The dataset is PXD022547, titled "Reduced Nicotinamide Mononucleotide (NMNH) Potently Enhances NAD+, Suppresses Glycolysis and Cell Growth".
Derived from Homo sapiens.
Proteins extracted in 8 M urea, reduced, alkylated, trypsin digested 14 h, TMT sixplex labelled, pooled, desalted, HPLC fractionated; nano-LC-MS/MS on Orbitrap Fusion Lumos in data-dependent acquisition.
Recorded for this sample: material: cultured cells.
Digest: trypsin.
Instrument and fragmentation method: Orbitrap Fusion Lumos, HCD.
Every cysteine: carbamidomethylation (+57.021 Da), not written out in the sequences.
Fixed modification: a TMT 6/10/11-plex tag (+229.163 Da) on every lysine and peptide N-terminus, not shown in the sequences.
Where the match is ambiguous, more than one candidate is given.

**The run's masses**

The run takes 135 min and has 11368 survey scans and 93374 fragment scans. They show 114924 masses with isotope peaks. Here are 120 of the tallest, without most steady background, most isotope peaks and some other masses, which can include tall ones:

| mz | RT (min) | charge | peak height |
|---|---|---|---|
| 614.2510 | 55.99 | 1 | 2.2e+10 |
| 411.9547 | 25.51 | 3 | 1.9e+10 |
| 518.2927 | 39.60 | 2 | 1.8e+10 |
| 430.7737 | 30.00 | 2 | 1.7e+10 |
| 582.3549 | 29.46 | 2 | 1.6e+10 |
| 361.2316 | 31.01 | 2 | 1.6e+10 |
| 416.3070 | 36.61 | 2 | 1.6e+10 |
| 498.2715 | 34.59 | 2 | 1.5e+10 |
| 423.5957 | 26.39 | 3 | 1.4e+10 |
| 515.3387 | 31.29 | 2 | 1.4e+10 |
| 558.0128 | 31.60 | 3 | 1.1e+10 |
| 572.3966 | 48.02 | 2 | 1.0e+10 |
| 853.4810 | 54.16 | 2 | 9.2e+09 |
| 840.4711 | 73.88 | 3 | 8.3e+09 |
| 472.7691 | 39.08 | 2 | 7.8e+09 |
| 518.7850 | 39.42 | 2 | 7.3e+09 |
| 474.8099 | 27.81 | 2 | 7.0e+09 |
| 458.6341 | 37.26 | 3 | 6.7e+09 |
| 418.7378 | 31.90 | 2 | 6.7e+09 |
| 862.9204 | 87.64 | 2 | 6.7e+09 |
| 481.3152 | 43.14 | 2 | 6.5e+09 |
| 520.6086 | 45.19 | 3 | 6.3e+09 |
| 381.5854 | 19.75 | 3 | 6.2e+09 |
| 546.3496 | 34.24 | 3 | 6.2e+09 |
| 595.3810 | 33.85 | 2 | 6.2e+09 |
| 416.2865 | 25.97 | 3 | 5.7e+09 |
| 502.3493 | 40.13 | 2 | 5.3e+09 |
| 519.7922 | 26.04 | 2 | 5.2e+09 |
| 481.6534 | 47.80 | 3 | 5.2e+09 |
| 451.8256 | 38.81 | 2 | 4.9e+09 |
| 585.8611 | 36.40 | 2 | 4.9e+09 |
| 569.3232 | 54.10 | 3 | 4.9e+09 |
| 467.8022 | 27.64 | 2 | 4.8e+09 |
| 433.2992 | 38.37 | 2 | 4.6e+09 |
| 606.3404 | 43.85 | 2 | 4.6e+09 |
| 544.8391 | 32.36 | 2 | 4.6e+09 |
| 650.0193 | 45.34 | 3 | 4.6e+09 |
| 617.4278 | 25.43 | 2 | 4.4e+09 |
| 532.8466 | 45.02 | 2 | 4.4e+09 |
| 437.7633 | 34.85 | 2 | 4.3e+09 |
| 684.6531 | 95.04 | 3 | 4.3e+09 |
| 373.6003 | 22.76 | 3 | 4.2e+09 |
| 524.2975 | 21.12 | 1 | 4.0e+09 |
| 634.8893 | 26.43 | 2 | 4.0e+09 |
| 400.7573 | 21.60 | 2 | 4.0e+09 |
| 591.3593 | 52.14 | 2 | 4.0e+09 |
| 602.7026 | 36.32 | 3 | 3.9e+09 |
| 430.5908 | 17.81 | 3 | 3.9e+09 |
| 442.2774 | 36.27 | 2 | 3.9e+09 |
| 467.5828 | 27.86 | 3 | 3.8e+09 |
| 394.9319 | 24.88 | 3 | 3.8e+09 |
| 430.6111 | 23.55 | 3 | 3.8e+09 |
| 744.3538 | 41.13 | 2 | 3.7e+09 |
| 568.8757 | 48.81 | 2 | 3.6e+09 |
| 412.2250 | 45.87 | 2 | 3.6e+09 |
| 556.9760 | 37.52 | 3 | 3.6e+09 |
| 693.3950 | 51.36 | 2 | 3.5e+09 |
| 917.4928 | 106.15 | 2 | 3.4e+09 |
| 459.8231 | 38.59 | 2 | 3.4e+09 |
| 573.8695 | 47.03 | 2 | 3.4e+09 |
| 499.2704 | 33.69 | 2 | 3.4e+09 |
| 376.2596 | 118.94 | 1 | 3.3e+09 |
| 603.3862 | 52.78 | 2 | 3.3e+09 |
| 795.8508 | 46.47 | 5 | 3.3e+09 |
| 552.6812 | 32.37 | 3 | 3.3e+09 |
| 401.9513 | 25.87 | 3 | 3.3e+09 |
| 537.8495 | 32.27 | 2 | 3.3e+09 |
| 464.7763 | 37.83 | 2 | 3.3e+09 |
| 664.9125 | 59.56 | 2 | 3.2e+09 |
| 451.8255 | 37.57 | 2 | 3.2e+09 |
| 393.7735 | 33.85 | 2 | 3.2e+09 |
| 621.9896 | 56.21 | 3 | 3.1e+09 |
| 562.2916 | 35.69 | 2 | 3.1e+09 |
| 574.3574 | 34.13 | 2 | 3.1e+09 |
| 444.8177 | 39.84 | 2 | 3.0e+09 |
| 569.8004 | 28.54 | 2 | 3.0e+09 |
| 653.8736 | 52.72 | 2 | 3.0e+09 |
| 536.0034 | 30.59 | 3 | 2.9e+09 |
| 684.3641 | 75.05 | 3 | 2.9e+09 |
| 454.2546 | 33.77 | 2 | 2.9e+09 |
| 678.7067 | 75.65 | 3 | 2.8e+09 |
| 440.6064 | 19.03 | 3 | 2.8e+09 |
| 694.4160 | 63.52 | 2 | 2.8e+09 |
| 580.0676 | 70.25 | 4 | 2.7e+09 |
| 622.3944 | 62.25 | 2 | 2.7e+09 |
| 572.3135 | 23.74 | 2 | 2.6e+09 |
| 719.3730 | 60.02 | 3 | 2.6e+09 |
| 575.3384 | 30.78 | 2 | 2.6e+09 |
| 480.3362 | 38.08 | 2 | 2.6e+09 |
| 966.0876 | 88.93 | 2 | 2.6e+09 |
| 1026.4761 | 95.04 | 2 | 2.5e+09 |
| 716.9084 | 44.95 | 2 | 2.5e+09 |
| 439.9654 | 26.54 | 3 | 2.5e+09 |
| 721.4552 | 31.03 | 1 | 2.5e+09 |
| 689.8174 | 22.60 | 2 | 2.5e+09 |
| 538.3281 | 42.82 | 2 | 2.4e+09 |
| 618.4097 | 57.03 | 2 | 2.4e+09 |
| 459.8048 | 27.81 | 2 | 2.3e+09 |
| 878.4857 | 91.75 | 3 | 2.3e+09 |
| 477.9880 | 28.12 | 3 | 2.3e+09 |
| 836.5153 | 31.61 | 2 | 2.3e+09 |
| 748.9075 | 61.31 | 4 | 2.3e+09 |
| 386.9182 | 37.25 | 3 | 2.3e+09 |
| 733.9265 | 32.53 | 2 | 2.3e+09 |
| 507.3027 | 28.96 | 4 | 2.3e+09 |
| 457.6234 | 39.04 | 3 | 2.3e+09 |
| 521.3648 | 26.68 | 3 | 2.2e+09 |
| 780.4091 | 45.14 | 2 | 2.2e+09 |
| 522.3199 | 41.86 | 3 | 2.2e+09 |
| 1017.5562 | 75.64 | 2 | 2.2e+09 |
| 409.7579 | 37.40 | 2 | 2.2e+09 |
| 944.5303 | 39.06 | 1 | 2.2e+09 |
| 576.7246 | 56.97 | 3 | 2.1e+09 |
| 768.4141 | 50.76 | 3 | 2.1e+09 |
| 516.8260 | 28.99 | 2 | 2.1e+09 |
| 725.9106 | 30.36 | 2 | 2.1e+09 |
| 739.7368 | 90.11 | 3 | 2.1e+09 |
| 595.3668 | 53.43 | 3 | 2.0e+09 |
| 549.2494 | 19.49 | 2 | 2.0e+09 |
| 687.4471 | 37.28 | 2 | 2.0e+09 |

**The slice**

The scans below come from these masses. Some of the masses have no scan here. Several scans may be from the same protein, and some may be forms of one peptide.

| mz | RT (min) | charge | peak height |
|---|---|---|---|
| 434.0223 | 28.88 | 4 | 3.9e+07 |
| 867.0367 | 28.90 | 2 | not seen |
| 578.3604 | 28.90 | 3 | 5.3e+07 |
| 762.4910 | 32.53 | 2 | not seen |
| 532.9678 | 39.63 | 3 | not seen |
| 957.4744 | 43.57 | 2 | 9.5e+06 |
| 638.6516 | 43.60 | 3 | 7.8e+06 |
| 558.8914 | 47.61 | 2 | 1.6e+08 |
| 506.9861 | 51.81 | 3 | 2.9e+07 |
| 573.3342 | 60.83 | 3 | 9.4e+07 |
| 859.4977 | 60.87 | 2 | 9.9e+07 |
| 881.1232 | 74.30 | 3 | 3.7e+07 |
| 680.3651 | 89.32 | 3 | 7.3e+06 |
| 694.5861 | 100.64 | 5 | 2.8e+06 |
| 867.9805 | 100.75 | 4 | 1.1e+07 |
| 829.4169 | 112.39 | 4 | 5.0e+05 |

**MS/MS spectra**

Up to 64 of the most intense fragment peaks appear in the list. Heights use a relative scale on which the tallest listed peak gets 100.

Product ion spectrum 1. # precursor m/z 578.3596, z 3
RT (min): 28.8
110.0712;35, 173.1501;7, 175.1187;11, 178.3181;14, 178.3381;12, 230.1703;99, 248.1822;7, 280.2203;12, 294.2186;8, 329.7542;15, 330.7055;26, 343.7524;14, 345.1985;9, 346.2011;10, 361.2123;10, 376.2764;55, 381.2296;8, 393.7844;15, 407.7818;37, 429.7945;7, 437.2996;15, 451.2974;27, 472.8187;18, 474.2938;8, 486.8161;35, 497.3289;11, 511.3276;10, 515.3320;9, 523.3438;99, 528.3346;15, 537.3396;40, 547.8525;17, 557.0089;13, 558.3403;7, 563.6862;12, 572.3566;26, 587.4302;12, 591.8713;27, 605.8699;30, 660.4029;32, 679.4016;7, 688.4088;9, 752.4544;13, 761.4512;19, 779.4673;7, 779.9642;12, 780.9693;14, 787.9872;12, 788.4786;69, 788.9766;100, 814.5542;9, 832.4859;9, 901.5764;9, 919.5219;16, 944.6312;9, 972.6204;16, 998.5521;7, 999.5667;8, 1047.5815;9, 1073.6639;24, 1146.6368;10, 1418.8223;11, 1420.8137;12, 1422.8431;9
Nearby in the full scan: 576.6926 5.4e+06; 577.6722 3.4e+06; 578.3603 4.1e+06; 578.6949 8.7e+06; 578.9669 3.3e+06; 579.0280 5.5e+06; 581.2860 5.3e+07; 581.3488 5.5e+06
Proposed peptide: KVQSATHFK
Match confidence: 99%
From: Vacuolar protein sorting-associated protein 4B (VPS4B, O75351) (or a close relative)
Fragment matches: 110.0712: imm. H, 230.1703: tag ion, 294.2186: b1^2+, 330.7055: y3^2+, 343.7524: b2^2+, 376.2764: y1, 381.2296: y4^2+, 407.7818: b3^2+, 451.2974: b4^2+, 486.8161: b5^2+, 523.3438: y2, 528.3346: b6-H2O^2+, 537.3396: b6^2+, 572.3566: parent-H2O^3+, 587.4302: b1, 605.8699: b7^2+, 660.4029: y3, 679.4016: b8^2+, 761.4512: y4, 814.5542: b3, 832.4859: y5, 919.5219: y6, 944.6312: a5, 972.6204: b5, 1047.5815: y7, 1073.6639: b6

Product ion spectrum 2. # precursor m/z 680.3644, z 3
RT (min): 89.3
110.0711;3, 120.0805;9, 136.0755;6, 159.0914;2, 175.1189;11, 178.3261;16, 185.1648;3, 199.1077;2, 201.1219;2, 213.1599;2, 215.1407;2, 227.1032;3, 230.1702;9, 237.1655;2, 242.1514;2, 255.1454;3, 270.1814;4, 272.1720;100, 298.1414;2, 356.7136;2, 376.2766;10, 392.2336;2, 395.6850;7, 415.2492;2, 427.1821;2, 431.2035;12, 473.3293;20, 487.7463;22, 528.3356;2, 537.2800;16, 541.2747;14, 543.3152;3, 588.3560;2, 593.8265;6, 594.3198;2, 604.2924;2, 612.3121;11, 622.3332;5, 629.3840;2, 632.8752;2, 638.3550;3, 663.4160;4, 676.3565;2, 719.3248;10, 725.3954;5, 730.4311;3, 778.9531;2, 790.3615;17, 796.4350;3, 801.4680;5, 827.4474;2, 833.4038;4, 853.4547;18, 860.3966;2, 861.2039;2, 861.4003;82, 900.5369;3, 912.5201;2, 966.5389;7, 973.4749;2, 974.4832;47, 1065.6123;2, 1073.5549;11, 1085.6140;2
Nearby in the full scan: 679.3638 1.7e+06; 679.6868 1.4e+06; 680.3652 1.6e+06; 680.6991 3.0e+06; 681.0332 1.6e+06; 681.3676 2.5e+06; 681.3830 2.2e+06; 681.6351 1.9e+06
Proposed peptide: CVDDAAIVLGALAGPDPR
Match confidence: 99%
From: Glutamyl-tRNA(Gln) amidotransferase subunit A, mitochondrial (QRSL1, Q9H0R6)
Fragment matches: 175.1189: y1, 185.1648: internal IV-CO, 213.1599: internal IV, 230.1702: tag ion, 242.1514: internal LGA, 255.1454: y2-NH3, 270.1814: internal VLG, 272.1720: y2, 541.2747: y5, 604.2924: b3, 612.3121: y6, 719.3248: b4, 725.3954: y7, 790.3615: b5, 796.4350: y8, 833.4038: a6, 853.4547: y9, 861.4003: b6, 966.5389: y10, 974.4832: b7, 1065.6123: y11, 1073.5549: b8

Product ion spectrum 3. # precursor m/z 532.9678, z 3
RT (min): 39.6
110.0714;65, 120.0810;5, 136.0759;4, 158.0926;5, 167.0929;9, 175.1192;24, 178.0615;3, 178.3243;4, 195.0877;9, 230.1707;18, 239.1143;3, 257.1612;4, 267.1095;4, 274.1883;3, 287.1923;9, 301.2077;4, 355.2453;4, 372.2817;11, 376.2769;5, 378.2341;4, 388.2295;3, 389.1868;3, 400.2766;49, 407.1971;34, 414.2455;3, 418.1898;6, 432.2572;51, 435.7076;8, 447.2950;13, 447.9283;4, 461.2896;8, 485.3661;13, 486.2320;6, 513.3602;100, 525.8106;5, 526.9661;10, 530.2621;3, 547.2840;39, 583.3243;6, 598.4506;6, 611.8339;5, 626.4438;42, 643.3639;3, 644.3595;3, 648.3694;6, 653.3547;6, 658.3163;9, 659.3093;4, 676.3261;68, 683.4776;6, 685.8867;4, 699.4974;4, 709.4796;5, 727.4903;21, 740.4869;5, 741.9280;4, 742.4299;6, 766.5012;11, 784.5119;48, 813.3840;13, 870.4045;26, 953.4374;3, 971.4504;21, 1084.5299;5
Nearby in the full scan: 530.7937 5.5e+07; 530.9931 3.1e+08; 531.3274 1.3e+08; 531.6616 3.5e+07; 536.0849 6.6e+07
Proposed peptide: GLLLTGHEDGTVR
Match confidence: 99%
From: Lethal(2) giant larvae protein homolog 1 (LLGL1, Q15334)
Fragment matches: 110.0714: imm. H, 158.0926: y1-NH3, 167.0929: internal GH-CO, 175.1192: y1, 195.0877: internal GH, 230.1707: tag ion, 239.1143: internal HE-CO, 257.1612: y2-NH3, 267.1095: internal HE, 274.1883: y2, 287.1923: b1, 372.2817: a2, 400.2766: b2, 407.1971: y7^2+, 414.2455: y4-H2O, 432.2572: y4, 435.7076: y8^2+, 461.2896: b7^2+, 485.3661: a3, 486.2320: y9^2+, 513.3602: b3, 525.8106: b8^2+, 526.9661: parent-H2O^3+, 530.2621: y5-NH3, 547.2840: y5, 583.3243: b9^2+, 598.4506: a4, 611.8339: b10^2+, 626.4438: b4, 653.3547: b11-H2O^2+, 658.3163: y6-H2O, 676.3261: y6, 699.4974: a5, 709.4796: b5-H2O, 727.4903: b5, 766.5012: b6-H2O, 784.5119: b6, 813.3840: y7, 870.4045: y8, 953.4374: y9-H2O, 971.4504: y9, 1084.5299: y10

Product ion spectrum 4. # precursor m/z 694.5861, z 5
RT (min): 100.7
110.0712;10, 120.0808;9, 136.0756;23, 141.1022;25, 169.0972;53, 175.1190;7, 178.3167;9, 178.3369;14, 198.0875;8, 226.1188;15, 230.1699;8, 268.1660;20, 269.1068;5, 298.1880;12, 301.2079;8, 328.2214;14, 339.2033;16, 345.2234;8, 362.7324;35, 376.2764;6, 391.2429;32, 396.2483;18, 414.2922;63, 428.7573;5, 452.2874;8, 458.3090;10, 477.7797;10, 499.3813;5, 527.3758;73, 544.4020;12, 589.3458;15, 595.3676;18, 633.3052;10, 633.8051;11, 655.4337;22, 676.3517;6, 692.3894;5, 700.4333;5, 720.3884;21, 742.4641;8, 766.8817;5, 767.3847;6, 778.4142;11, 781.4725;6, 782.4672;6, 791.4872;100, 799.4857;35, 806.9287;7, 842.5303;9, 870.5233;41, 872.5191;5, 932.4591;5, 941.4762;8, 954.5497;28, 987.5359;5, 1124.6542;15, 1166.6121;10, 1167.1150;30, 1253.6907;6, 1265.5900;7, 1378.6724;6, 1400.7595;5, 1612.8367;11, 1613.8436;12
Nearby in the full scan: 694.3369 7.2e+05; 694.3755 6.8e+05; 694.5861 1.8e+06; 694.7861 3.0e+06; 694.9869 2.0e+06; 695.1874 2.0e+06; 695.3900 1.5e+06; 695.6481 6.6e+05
Proposed peptide: ALLQSGAPAVPQLLHMPDFEGLYPVHLAVR
Match confidence: 99%
From: Nuclear factor NF-kappa-B p100 subunit (NFKB2, Q00653)
Fragment matches: 110.0712: imm. H, 120.0808: imm. F, 136.0756: imm. Y, 141.1022: internal AP-CO, 169.0972: internal AP, 175.1190: y1, 226.1188: internal PQ, 230.1699: tag ion, 268.1660: internal PAV, 269.1068: internal HM, 298.1880: y5^2+, 301.2079: b1, 339.2033: y6-NH3^2+, 345.2234: y3, 396.2483: y7^2+, 414.2922: b2, 452.2874: internal PQLL, 458.3090: y4, 477.7797: y8^2+, 499.3813: a3, 527.3758: b3, 589.3458: internal PQLLH, 595.3676: y5, 655.4337: b4, 720.3884: internal PQLLHM, 742.4641: b5, 781.4725: b6-H2O, 782.4672: b6-NH3, 791.4872: y7, 799.4857: b6, 806.9287: y14^2+, 842.5303: a7, 870.5233: b7, 932.4591: y16-NH3^2+, 954.5497: y8, 1124.6542: y10, 1166.6121: y20^2+, 1253.6907: y11, 1400.7595: y12, 1612.8367: y14, 1613.8436: y14 isotope

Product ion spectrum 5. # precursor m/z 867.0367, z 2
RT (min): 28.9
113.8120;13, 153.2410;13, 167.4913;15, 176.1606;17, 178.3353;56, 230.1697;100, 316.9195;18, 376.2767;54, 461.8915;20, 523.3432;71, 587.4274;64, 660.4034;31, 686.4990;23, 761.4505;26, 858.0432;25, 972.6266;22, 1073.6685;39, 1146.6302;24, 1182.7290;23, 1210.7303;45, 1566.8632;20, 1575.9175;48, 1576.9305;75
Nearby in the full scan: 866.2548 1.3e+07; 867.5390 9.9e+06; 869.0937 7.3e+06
Same neutral mass as scan 1, in a different charge state and at about the same time. The peaks in common include scan 1's b1, b5, b6, y1, y2, y3 and y4.
Proposed peptide: KVQSATHFK
Match confidence: 99%
From: Vacuolar protein sorting-associated protein 4B (VPS4B, O75351) (or a close relative)
Fragment matches: 230.1697: tag ion, 376.2767: y1, 523.3432: y2, 587.4274: b1, 660.4034: y3, 686.4990: b2, 761.4505: y4, 858.0432: parent-H2O^2+, 972.6266: b5, 1073.6685: b6, 1146.6302: y8, 1182.7290: a7, 1210.7303: b7

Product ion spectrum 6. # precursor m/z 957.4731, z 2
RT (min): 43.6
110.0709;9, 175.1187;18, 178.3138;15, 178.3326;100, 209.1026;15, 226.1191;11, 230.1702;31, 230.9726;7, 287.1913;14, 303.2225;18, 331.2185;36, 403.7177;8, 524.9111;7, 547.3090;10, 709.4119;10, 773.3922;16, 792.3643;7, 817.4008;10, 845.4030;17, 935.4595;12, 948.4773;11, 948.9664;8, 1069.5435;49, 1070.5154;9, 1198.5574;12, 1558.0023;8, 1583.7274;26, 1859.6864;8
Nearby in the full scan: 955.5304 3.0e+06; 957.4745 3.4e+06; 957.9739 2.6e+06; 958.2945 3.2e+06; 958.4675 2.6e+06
Proposed peptide: TPQCEPQAPEMLQR
Match confidence: 90%
From: Nuclear factor NF-kappa-B p100 subunit (NFKB2, Q00653)
Fragment matches: 175.1187: y1, 226.1191: internal PQ, 230.1702: tag ion, 303.2225: a1, 331.2185: b1, 547.3090: y4, 773.3922: y6, 792.3643: y13^2+, 817.4008: a5, 845.4030: b5, 948.4773: parent-H2O^2+, 948.9664: parent-NH3^2+, 1069.5435: y9, 1070.5154: b7, 1583.7274: y13

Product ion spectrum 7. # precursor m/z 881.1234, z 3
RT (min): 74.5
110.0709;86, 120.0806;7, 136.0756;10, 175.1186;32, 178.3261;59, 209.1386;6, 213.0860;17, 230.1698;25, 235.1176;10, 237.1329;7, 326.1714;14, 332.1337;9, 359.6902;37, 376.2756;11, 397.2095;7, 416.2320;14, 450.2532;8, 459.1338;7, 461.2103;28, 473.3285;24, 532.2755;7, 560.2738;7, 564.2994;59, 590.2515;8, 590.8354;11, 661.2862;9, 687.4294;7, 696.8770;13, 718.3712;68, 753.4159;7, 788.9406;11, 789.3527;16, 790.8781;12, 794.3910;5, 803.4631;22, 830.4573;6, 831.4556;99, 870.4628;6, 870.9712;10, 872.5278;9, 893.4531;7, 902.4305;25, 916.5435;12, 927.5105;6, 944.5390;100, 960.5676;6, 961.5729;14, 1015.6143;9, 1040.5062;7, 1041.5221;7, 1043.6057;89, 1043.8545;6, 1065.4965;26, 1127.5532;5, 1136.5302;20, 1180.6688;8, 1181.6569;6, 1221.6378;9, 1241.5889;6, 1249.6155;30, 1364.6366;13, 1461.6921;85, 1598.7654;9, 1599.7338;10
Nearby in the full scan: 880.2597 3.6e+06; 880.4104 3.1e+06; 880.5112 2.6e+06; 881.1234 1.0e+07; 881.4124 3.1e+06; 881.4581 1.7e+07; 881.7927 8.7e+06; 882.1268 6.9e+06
Proposed peptide: GYNPGLLVHPDLAYLQAEGGGDR
Match confidence: 99%
From: Nuclear factor NF-kappa-B p105 subunit (NFKB1, P19838)
Fragment matches: 110.0709: imm. H, 136.0756: imm. Y, 175.1186: y1, 209.1386: internal VH-CO, 213.0860: internal PD, 230.1698: tag ion, 235.1176: internal HP, 237.1329: internal VH, 326.1714: internal PDL, 397.2095: internal PDLA, 450.2532: b2, 461.2103: y5, 560.2738: internal PDLAY, 564.2994: b3, 590.2515: y6, 590.8354: b9^2+, 661.2862: y7, 696.8770: b11^2+, 718.3712: b5, 753.4159: b12^2+, 788.9406: b13^2+, 789.3527: y8, 790.8781: y15-H2O^2+, 803.4631: a6, 831.4556: b6, 870.4628: b14^2+, 870.9712: b14^2+ isotope, 902.4305: y9, 916.5435: a7, 927.5105: b7-NH3, 944.5390: b7, 1015.6143: a8, 1043.6057: b8, 1065.4965: y10, 1136.5302: y11, 1180.6688: b9, 1249.6155: y12, 1364.6366: y13, 1461.6921: y14, 1598.7654: y15

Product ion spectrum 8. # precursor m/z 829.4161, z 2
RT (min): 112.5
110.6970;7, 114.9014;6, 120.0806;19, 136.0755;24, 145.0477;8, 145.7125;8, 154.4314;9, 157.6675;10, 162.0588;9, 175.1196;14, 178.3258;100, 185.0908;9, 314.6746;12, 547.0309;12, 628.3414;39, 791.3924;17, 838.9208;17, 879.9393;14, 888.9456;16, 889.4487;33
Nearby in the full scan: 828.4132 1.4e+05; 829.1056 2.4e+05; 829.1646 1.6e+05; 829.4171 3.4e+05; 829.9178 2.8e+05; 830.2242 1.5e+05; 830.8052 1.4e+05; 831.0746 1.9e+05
Proposed peptide: no reliable match

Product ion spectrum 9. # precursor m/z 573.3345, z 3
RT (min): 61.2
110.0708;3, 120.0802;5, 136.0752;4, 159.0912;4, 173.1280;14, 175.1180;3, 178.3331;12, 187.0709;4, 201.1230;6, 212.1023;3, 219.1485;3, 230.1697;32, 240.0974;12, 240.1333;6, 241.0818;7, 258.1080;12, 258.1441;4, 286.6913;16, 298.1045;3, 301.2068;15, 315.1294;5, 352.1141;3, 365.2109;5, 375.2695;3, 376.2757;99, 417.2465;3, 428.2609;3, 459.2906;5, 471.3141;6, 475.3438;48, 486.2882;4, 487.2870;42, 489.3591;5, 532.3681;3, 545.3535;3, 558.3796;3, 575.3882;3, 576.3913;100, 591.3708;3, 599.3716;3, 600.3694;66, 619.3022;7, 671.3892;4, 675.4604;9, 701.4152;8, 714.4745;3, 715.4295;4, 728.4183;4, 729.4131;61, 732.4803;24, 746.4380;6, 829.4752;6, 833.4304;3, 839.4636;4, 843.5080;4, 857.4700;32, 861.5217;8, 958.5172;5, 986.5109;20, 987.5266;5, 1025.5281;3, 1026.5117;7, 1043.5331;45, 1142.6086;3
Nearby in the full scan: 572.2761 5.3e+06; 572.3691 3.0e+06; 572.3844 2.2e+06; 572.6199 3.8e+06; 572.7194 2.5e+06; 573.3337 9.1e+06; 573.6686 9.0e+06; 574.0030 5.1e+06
Proposed peptide: AWIEQEGVTVK
Match confidence: 99%
From: Annexin A8-like protein 1 (ANXA8L1, Q5VT79)
Fragment matches: 159.0912: imm. W, 173.1280: internal VT-CO, 187.0709: internal EG, 201.1230: internal VT, 230.1697: tag ion, 240.0974: internal EQ-H2O, 240.1333: internal GVT-H2O, 258.1080: internal EQ, 258.1441: internal GVT, 301.2068: b1, 315.1294: internal QEG, 376.2757: y1, 459.2906: a2, 475.3438: y2, 486.2882: y7-H2O^2+, 487.2870: b2, 558.3796: y3-H2O, 576.3913: y3, 600.3694: b3, 675.4604: y4, 701.4152: a4, 714.4745: y5-H2O, 729.4131: b4, 732.4803: y5, 829.4752: a5, 839.4636: b5-H2O, 843.5080: y6-H2O, 857.4700: b5, 861.5217: y6, 958.5172: a6, 986.5109: b6, 1025.5281: b7-H2O, 1026.5117: b7-NH3, 1043.5331: b7, 1142.6086: b8

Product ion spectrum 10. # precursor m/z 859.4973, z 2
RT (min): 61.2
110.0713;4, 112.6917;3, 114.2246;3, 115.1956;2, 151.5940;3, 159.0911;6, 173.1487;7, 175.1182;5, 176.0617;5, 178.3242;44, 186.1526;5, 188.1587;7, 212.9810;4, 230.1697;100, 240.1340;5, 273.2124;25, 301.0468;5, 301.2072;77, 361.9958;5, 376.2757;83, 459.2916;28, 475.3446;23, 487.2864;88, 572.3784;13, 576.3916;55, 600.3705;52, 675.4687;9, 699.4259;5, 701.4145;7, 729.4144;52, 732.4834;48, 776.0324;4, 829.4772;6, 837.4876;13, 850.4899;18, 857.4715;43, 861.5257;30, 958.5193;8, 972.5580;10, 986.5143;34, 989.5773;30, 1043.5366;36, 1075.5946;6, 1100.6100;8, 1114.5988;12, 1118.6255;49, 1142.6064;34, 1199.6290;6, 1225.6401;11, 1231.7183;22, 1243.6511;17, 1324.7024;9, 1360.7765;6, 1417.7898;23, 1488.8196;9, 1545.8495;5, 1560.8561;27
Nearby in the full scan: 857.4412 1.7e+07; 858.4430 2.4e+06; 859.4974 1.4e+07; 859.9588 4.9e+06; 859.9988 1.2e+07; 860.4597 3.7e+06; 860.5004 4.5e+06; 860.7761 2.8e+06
Same neutral mass as scan 9, at another charge and at about the same time. Shared peaks include that scan's b6, b7, b8, y1, y2, y3, y5 and y6.
Proposed peptide: AWIEQEGVTVK
Match confidence: 99%
From: Annexin A8-like protein 1 (ANXA8L1, Q5VT79)
Fragment matches: 159.0911: imm. W, 230.1697: tag ion, 273.2124: a1, 301.2072: b1, 376.2757: y1, 459.2916: a2, 475.3446: y2, 487.2864: b2, 572.3784: a3, 576.3916: y3, 600.3705: b3, 701.4145: a4, 729.4144: b4, 732.4834: y5, 829.4772: a5, 850.4899: parent-H2O^2+, 857.4715: b5, 861.5257: y6, 958.5193: a6, 972.5580: y7-NH3, 986.5143: b6, 989.5773: y7, 1043.5366: b7, 1100.6100: y8-H2O, 1118.6255: y8, 1142.6064: b8, 1225.6401: b9-H2O, 1231.7183: y9, 1243.6511: b9, 1324.7024: b10-H2O, 1417.7898: y10

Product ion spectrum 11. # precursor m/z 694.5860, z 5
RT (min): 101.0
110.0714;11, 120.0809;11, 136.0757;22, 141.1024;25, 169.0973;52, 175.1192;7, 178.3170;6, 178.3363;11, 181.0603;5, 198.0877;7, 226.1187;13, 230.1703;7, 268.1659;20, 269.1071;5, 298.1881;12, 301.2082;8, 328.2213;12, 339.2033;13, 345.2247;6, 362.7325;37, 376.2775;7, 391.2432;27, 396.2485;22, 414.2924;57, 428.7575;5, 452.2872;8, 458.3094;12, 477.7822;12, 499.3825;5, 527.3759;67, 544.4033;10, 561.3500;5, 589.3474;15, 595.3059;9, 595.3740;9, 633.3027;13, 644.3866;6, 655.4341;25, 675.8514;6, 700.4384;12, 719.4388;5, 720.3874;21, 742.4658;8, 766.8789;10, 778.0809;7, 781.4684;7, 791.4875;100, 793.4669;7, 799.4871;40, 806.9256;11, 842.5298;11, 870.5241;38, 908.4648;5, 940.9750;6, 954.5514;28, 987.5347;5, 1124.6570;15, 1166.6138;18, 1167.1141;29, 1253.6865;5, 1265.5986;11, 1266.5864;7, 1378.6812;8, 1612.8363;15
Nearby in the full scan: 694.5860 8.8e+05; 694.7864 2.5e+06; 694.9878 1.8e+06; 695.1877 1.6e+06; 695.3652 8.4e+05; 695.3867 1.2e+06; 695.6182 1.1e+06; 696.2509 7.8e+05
Same precursor as scan 4 and at about the same time. Recurring here: that scan's y7, y7^2+, y8, y8^2+, y10, y14, y14^2+ and y20^2+.
Proposed peptide: ALLQSGAPAVPQLLHMPDFEGLYPVHLAVR
Match confidence: 99%
From: Nuclear factor NF-kappa-B p100 subunit (NFKB2, Q00653)
Fragment matches: 110.0714: imm. H, 120.0809: imm. F, 136.0757: imm. Y, 141.1024: internal AP-CO, 169.0973: internal AP, 175.1192: y1, 226.1187: internal PQ, 230.1703: tag ion, 268.1659: internal PAV, 269.1071: internal HM, 298.1881: y5^2+, 301.2082: b1, 339.2033: internal PQL, 345.2247: y3, 396.2485: y7^2+, 414.2924: b2, 452.2872: internal PQLL, 458.3094: y4, 477.7822: y8^2+, 499.3825: a3, 527.3759: b3, 589.3474: internal PQLLH, 595.3740: y5, 655.4341: b4, 720.3874: internal PQLLHM, 742.4658: b5, 778.0809: y20^3+, 791.4875: y7, 799.4871: b6, 806.9256: y14^2+, 842.5298: a7, 870.5241: b7, 940.9750: y16^2+, 954.5514: y8, 1124.6570: y10, 1166.6138: y20^2+, 1167.1141: y20^2+ isotope, 1612.8363: y14

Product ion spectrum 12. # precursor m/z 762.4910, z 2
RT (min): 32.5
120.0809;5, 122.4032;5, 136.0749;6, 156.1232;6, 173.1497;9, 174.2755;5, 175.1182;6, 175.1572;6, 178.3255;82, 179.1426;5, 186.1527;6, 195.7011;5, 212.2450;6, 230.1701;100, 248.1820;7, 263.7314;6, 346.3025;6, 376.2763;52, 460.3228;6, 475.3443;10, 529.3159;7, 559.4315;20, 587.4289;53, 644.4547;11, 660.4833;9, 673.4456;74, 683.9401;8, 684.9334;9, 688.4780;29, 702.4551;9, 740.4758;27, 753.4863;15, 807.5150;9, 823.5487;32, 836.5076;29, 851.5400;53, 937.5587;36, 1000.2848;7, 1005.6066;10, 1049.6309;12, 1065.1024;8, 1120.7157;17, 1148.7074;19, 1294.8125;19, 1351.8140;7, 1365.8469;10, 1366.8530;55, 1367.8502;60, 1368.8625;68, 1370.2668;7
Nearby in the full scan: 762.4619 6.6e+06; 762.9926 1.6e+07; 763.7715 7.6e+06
Proposed peptide: KTYPTVK
Match confidence: 98%
From: Nuclear factor NF-kappa-B p100 subunit (NFKB2, Q00653)
Fragment matches: 136.0749: imm. Y, 230.1701: tag ion, 376.2763: y1, 475.3443: y2, 559.4315: a1, 587.4289: b1, 660.4833: a2, 673.4456: y4, 688.4780: b2, 753.4863: parent-H2O^2+, 823.5487: a3, 836.5076: y5, 851.5400: b3, 937.5587: y6, 1120.7157: a6, 1148.7074: b6

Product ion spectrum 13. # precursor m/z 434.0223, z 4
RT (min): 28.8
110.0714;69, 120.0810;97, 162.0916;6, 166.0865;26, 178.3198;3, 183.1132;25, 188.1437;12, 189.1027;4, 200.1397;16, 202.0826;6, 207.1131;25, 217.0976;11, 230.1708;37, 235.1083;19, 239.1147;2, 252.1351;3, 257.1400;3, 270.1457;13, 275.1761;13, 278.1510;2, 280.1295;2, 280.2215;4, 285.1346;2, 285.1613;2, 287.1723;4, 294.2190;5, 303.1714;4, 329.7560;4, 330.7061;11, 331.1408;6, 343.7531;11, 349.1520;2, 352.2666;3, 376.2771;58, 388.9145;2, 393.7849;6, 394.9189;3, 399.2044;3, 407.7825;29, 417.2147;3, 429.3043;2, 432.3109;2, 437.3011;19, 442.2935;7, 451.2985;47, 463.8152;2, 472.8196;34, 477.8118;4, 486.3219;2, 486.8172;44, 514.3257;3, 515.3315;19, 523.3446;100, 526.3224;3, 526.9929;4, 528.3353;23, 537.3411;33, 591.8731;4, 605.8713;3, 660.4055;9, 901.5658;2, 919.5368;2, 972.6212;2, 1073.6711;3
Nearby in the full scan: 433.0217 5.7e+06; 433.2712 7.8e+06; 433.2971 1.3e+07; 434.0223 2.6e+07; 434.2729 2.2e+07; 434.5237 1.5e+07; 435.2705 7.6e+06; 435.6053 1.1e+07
The same neutral mass as scan 5, at another charge and at about the same time. Shared peaks include that scan's b5, b6, y1, y2 and y3.
Proposed peptide: KVQSATHFK
Match confidence: 99%
From: Vacuolar protein sorting-associated protein 4B (VPS4B, O75351) (or a close relative)
Fragment matches: 110.0714: imm. H, 120.0810: imm. F, 230.1708: tag ion, 239.1147: internal TH, 257.1400: internal HF-CO, 285.1346: internal HF, 294.2190: b1^2+, 330.7061: y3^2+, 343.7531: b2^2+, 376.2771: y1, 407.7825: b3^2+, 442.2935: b4-H2O^2+, 451.2985: b4^2+, 477.8118: b5-H2O^2+, 486.8172: b5^2+, 523.3446: y2, 528.3353: b6-H2O^2+, 537.3411: b6^2+, 605.8713: b7^2+, 660.4055: y3, 972.6212: b5, 1073.6711: b6

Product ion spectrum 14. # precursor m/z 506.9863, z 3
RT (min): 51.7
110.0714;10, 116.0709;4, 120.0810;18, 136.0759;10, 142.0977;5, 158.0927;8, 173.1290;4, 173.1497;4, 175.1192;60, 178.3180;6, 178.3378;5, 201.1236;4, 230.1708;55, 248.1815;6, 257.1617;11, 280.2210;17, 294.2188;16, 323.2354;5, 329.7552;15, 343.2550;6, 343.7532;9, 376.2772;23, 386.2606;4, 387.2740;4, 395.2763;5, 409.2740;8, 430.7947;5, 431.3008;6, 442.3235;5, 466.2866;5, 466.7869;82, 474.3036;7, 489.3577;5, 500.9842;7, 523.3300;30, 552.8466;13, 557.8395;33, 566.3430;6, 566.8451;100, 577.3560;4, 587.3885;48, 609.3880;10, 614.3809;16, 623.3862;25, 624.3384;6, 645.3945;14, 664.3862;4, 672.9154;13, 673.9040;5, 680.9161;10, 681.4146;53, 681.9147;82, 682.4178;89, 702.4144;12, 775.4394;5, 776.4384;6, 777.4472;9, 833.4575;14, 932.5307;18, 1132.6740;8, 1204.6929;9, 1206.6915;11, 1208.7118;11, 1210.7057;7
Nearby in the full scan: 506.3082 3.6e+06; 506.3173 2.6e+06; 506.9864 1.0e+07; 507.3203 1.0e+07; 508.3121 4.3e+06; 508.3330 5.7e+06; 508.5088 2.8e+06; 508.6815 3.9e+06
Proposed peptide: KVMDLSIVR
Match confidence: 99%
From: Nuclear factor NF-kappa-B p100 subunit (NFKB2, Q00653)
Fragment matches: 158.0927: y1-NH3, 173.1290: internal LS-CO, 175.1192: y1, 201.1236: internal LS, 230.1708: tag ion, 257.1617: y2-NH3, 294.2188: b1^2+, 343.7532: b2^2+, 387.2740: y3, 409.2740: b3^2+, 466.7869: b4^2+, 474.3036: y4, 500.9842: parent-H2O^3+, 523.3300: b5^2+, 557.8395: b6-H2O^2+, 566.8451: b6^2+, 587.3885: y5, 614.3809: b7-H2O^2+, 623.3862: b7^2+, 672.9154: b8^2+, 702.4144: y6, 833.4575: y7, 932.5307: y8, 1132.6740: b6

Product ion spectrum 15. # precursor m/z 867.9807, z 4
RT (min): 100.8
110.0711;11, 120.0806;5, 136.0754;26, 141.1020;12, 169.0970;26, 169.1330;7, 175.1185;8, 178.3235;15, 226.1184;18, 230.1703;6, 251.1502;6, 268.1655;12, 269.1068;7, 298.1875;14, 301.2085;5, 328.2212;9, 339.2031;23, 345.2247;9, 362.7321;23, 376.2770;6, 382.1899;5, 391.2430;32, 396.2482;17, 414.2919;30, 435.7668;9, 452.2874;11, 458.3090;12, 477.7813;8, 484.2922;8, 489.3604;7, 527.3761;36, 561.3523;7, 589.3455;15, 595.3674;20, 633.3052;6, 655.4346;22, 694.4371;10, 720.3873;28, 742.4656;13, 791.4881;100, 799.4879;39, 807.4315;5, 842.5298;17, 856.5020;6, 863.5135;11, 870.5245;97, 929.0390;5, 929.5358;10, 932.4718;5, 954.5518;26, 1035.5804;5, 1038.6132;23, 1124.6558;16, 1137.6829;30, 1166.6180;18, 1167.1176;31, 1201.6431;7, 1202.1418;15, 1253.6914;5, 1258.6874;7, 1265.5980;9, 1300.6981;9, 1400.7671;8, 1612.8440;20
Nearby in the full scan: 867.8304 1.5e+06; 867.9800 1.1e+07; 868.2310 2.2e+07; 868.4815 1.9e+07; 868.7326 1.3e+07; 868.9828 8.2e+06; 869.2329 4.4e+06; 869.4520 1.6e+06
The same neutral mass as scan 11, at another charge and at about the same time. Recurring here: that scan's y5^2+, y7, y7^2+, y8, y8^2+, y10, y14 and y20^2+.
Proposed peptide: ALLQSGAPAVPQLLHMPDFEGLYPVHLAVR
Match confidence: 99%
From: Nuclear factor NF-kappa-B p100 subunit (NFKB2, Q00653)
Fragment matches: 110.0711: imm. H, 120.0806: imm. F, 136.0754: imm. Y, 141.1020: internal AP-CO, 169.0970: internal AP, 175.1185: y1, 226.1184: internal PQ, 230.1703: tag ion, 251.1502: internal LH, 268.1655: internal PAV, 269.1068: internal HM, 298.1875: y5^2+, 301.2085: b1, 339.2031: internal PQL, 345.2247: y3, 382.1899: internal LHM, 396.2482: y7^2+, 414.2919: b2, 452.2874: internal PQLL, 458.3090: y4, 477.7813: y8^2+, 527.3761: b3, 589.3455: internal PQLLH, 595.3674: y5, 655.4346: b4, 694.4371: y6, 720.3873: internal PQLLHM, 742.4656: b5, 791.4881: y7, 799.4879: b6, 842.5298: a7, 863.5135: b15^2+, 870.5245: b7, 929.0390: b16^2+, 929.5358: b16^2+ isotope, 932.4718: y16-NH3^2+, 954.5518: y8, 1038.6132: b9, 1124.6558: y10, 1137.6829: b10, 1166.6180: y20^2+, 1167.1176: y20^2+ isotope, 1201.6431: b21^2+, 1202.1418: b21^2+ isotope, 1253.6914: y11, 1400.7671: y12, 1612.8440: y14

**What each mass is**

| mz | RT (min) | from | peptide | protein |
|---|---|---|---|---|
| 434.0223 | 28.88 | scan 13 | KVQSATHFK | VPS4B (or a close relative) |
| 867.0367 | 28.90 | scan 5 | KVQSATHFK | VPS4B (or a close relative) |
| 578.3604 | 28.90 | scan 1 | KVQSATHFK | VPS4B (or a close relative) |
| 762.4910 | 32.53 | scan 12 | KTYPTVK | NFKB2 |
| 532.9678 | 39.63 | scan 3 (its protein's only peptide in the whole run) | GLLLTGHEDGTVR | LLGL1 (rests on one peptide) |
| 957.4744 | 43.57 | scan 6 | TPQCEPQAPEMLQR | NFKB2 |
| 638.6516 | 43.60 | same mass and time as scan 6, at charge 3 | TPQCEPQAPEMLQR | NFKB2 |
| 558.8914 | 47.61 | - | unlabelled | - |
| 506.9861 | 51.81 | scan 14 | KVMDLSIVR | NFKB2 |
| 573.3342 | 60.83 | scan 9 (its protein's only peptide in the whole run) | AWIEQEGVTVK | ANXA8L1 (rests on one peptide) |
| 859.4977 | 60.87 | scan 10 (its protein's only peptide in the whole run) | AWIEQEGVTVK | ANXA8L1 (rests on one peptide) |
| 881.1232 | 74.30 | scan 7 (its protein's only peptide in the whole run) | GYNPGLLVHPDLAYLQAEGGGDR | NFKB1 (rests on one peptide) |
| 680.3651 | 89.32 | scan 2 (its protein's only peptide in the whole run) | CVDDAAIVLGALAGPDPR | QRSL1 (rests on one peptide) |
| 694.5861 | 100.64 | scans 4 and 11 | ALLQSGAPAVPQLLHMPDFEGLYPVHLAVR | NFKB2 |
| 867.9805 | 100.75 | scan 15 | ALLQSGAPAVPQLLHMPDFEGLYPVHLAVR | NFKB2 |
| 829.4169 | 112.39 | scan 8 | unlabelled | - |

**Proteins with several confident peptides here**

- Scans 4, 6, 11, 12, 14 and 15: 4 peptides of Nuclear factor NF-kappa-B p100 subunit (NFKB2, Q00653). These scans cover residues 75-81, 183-191, 429-442 and 580-609 of its 900 residues.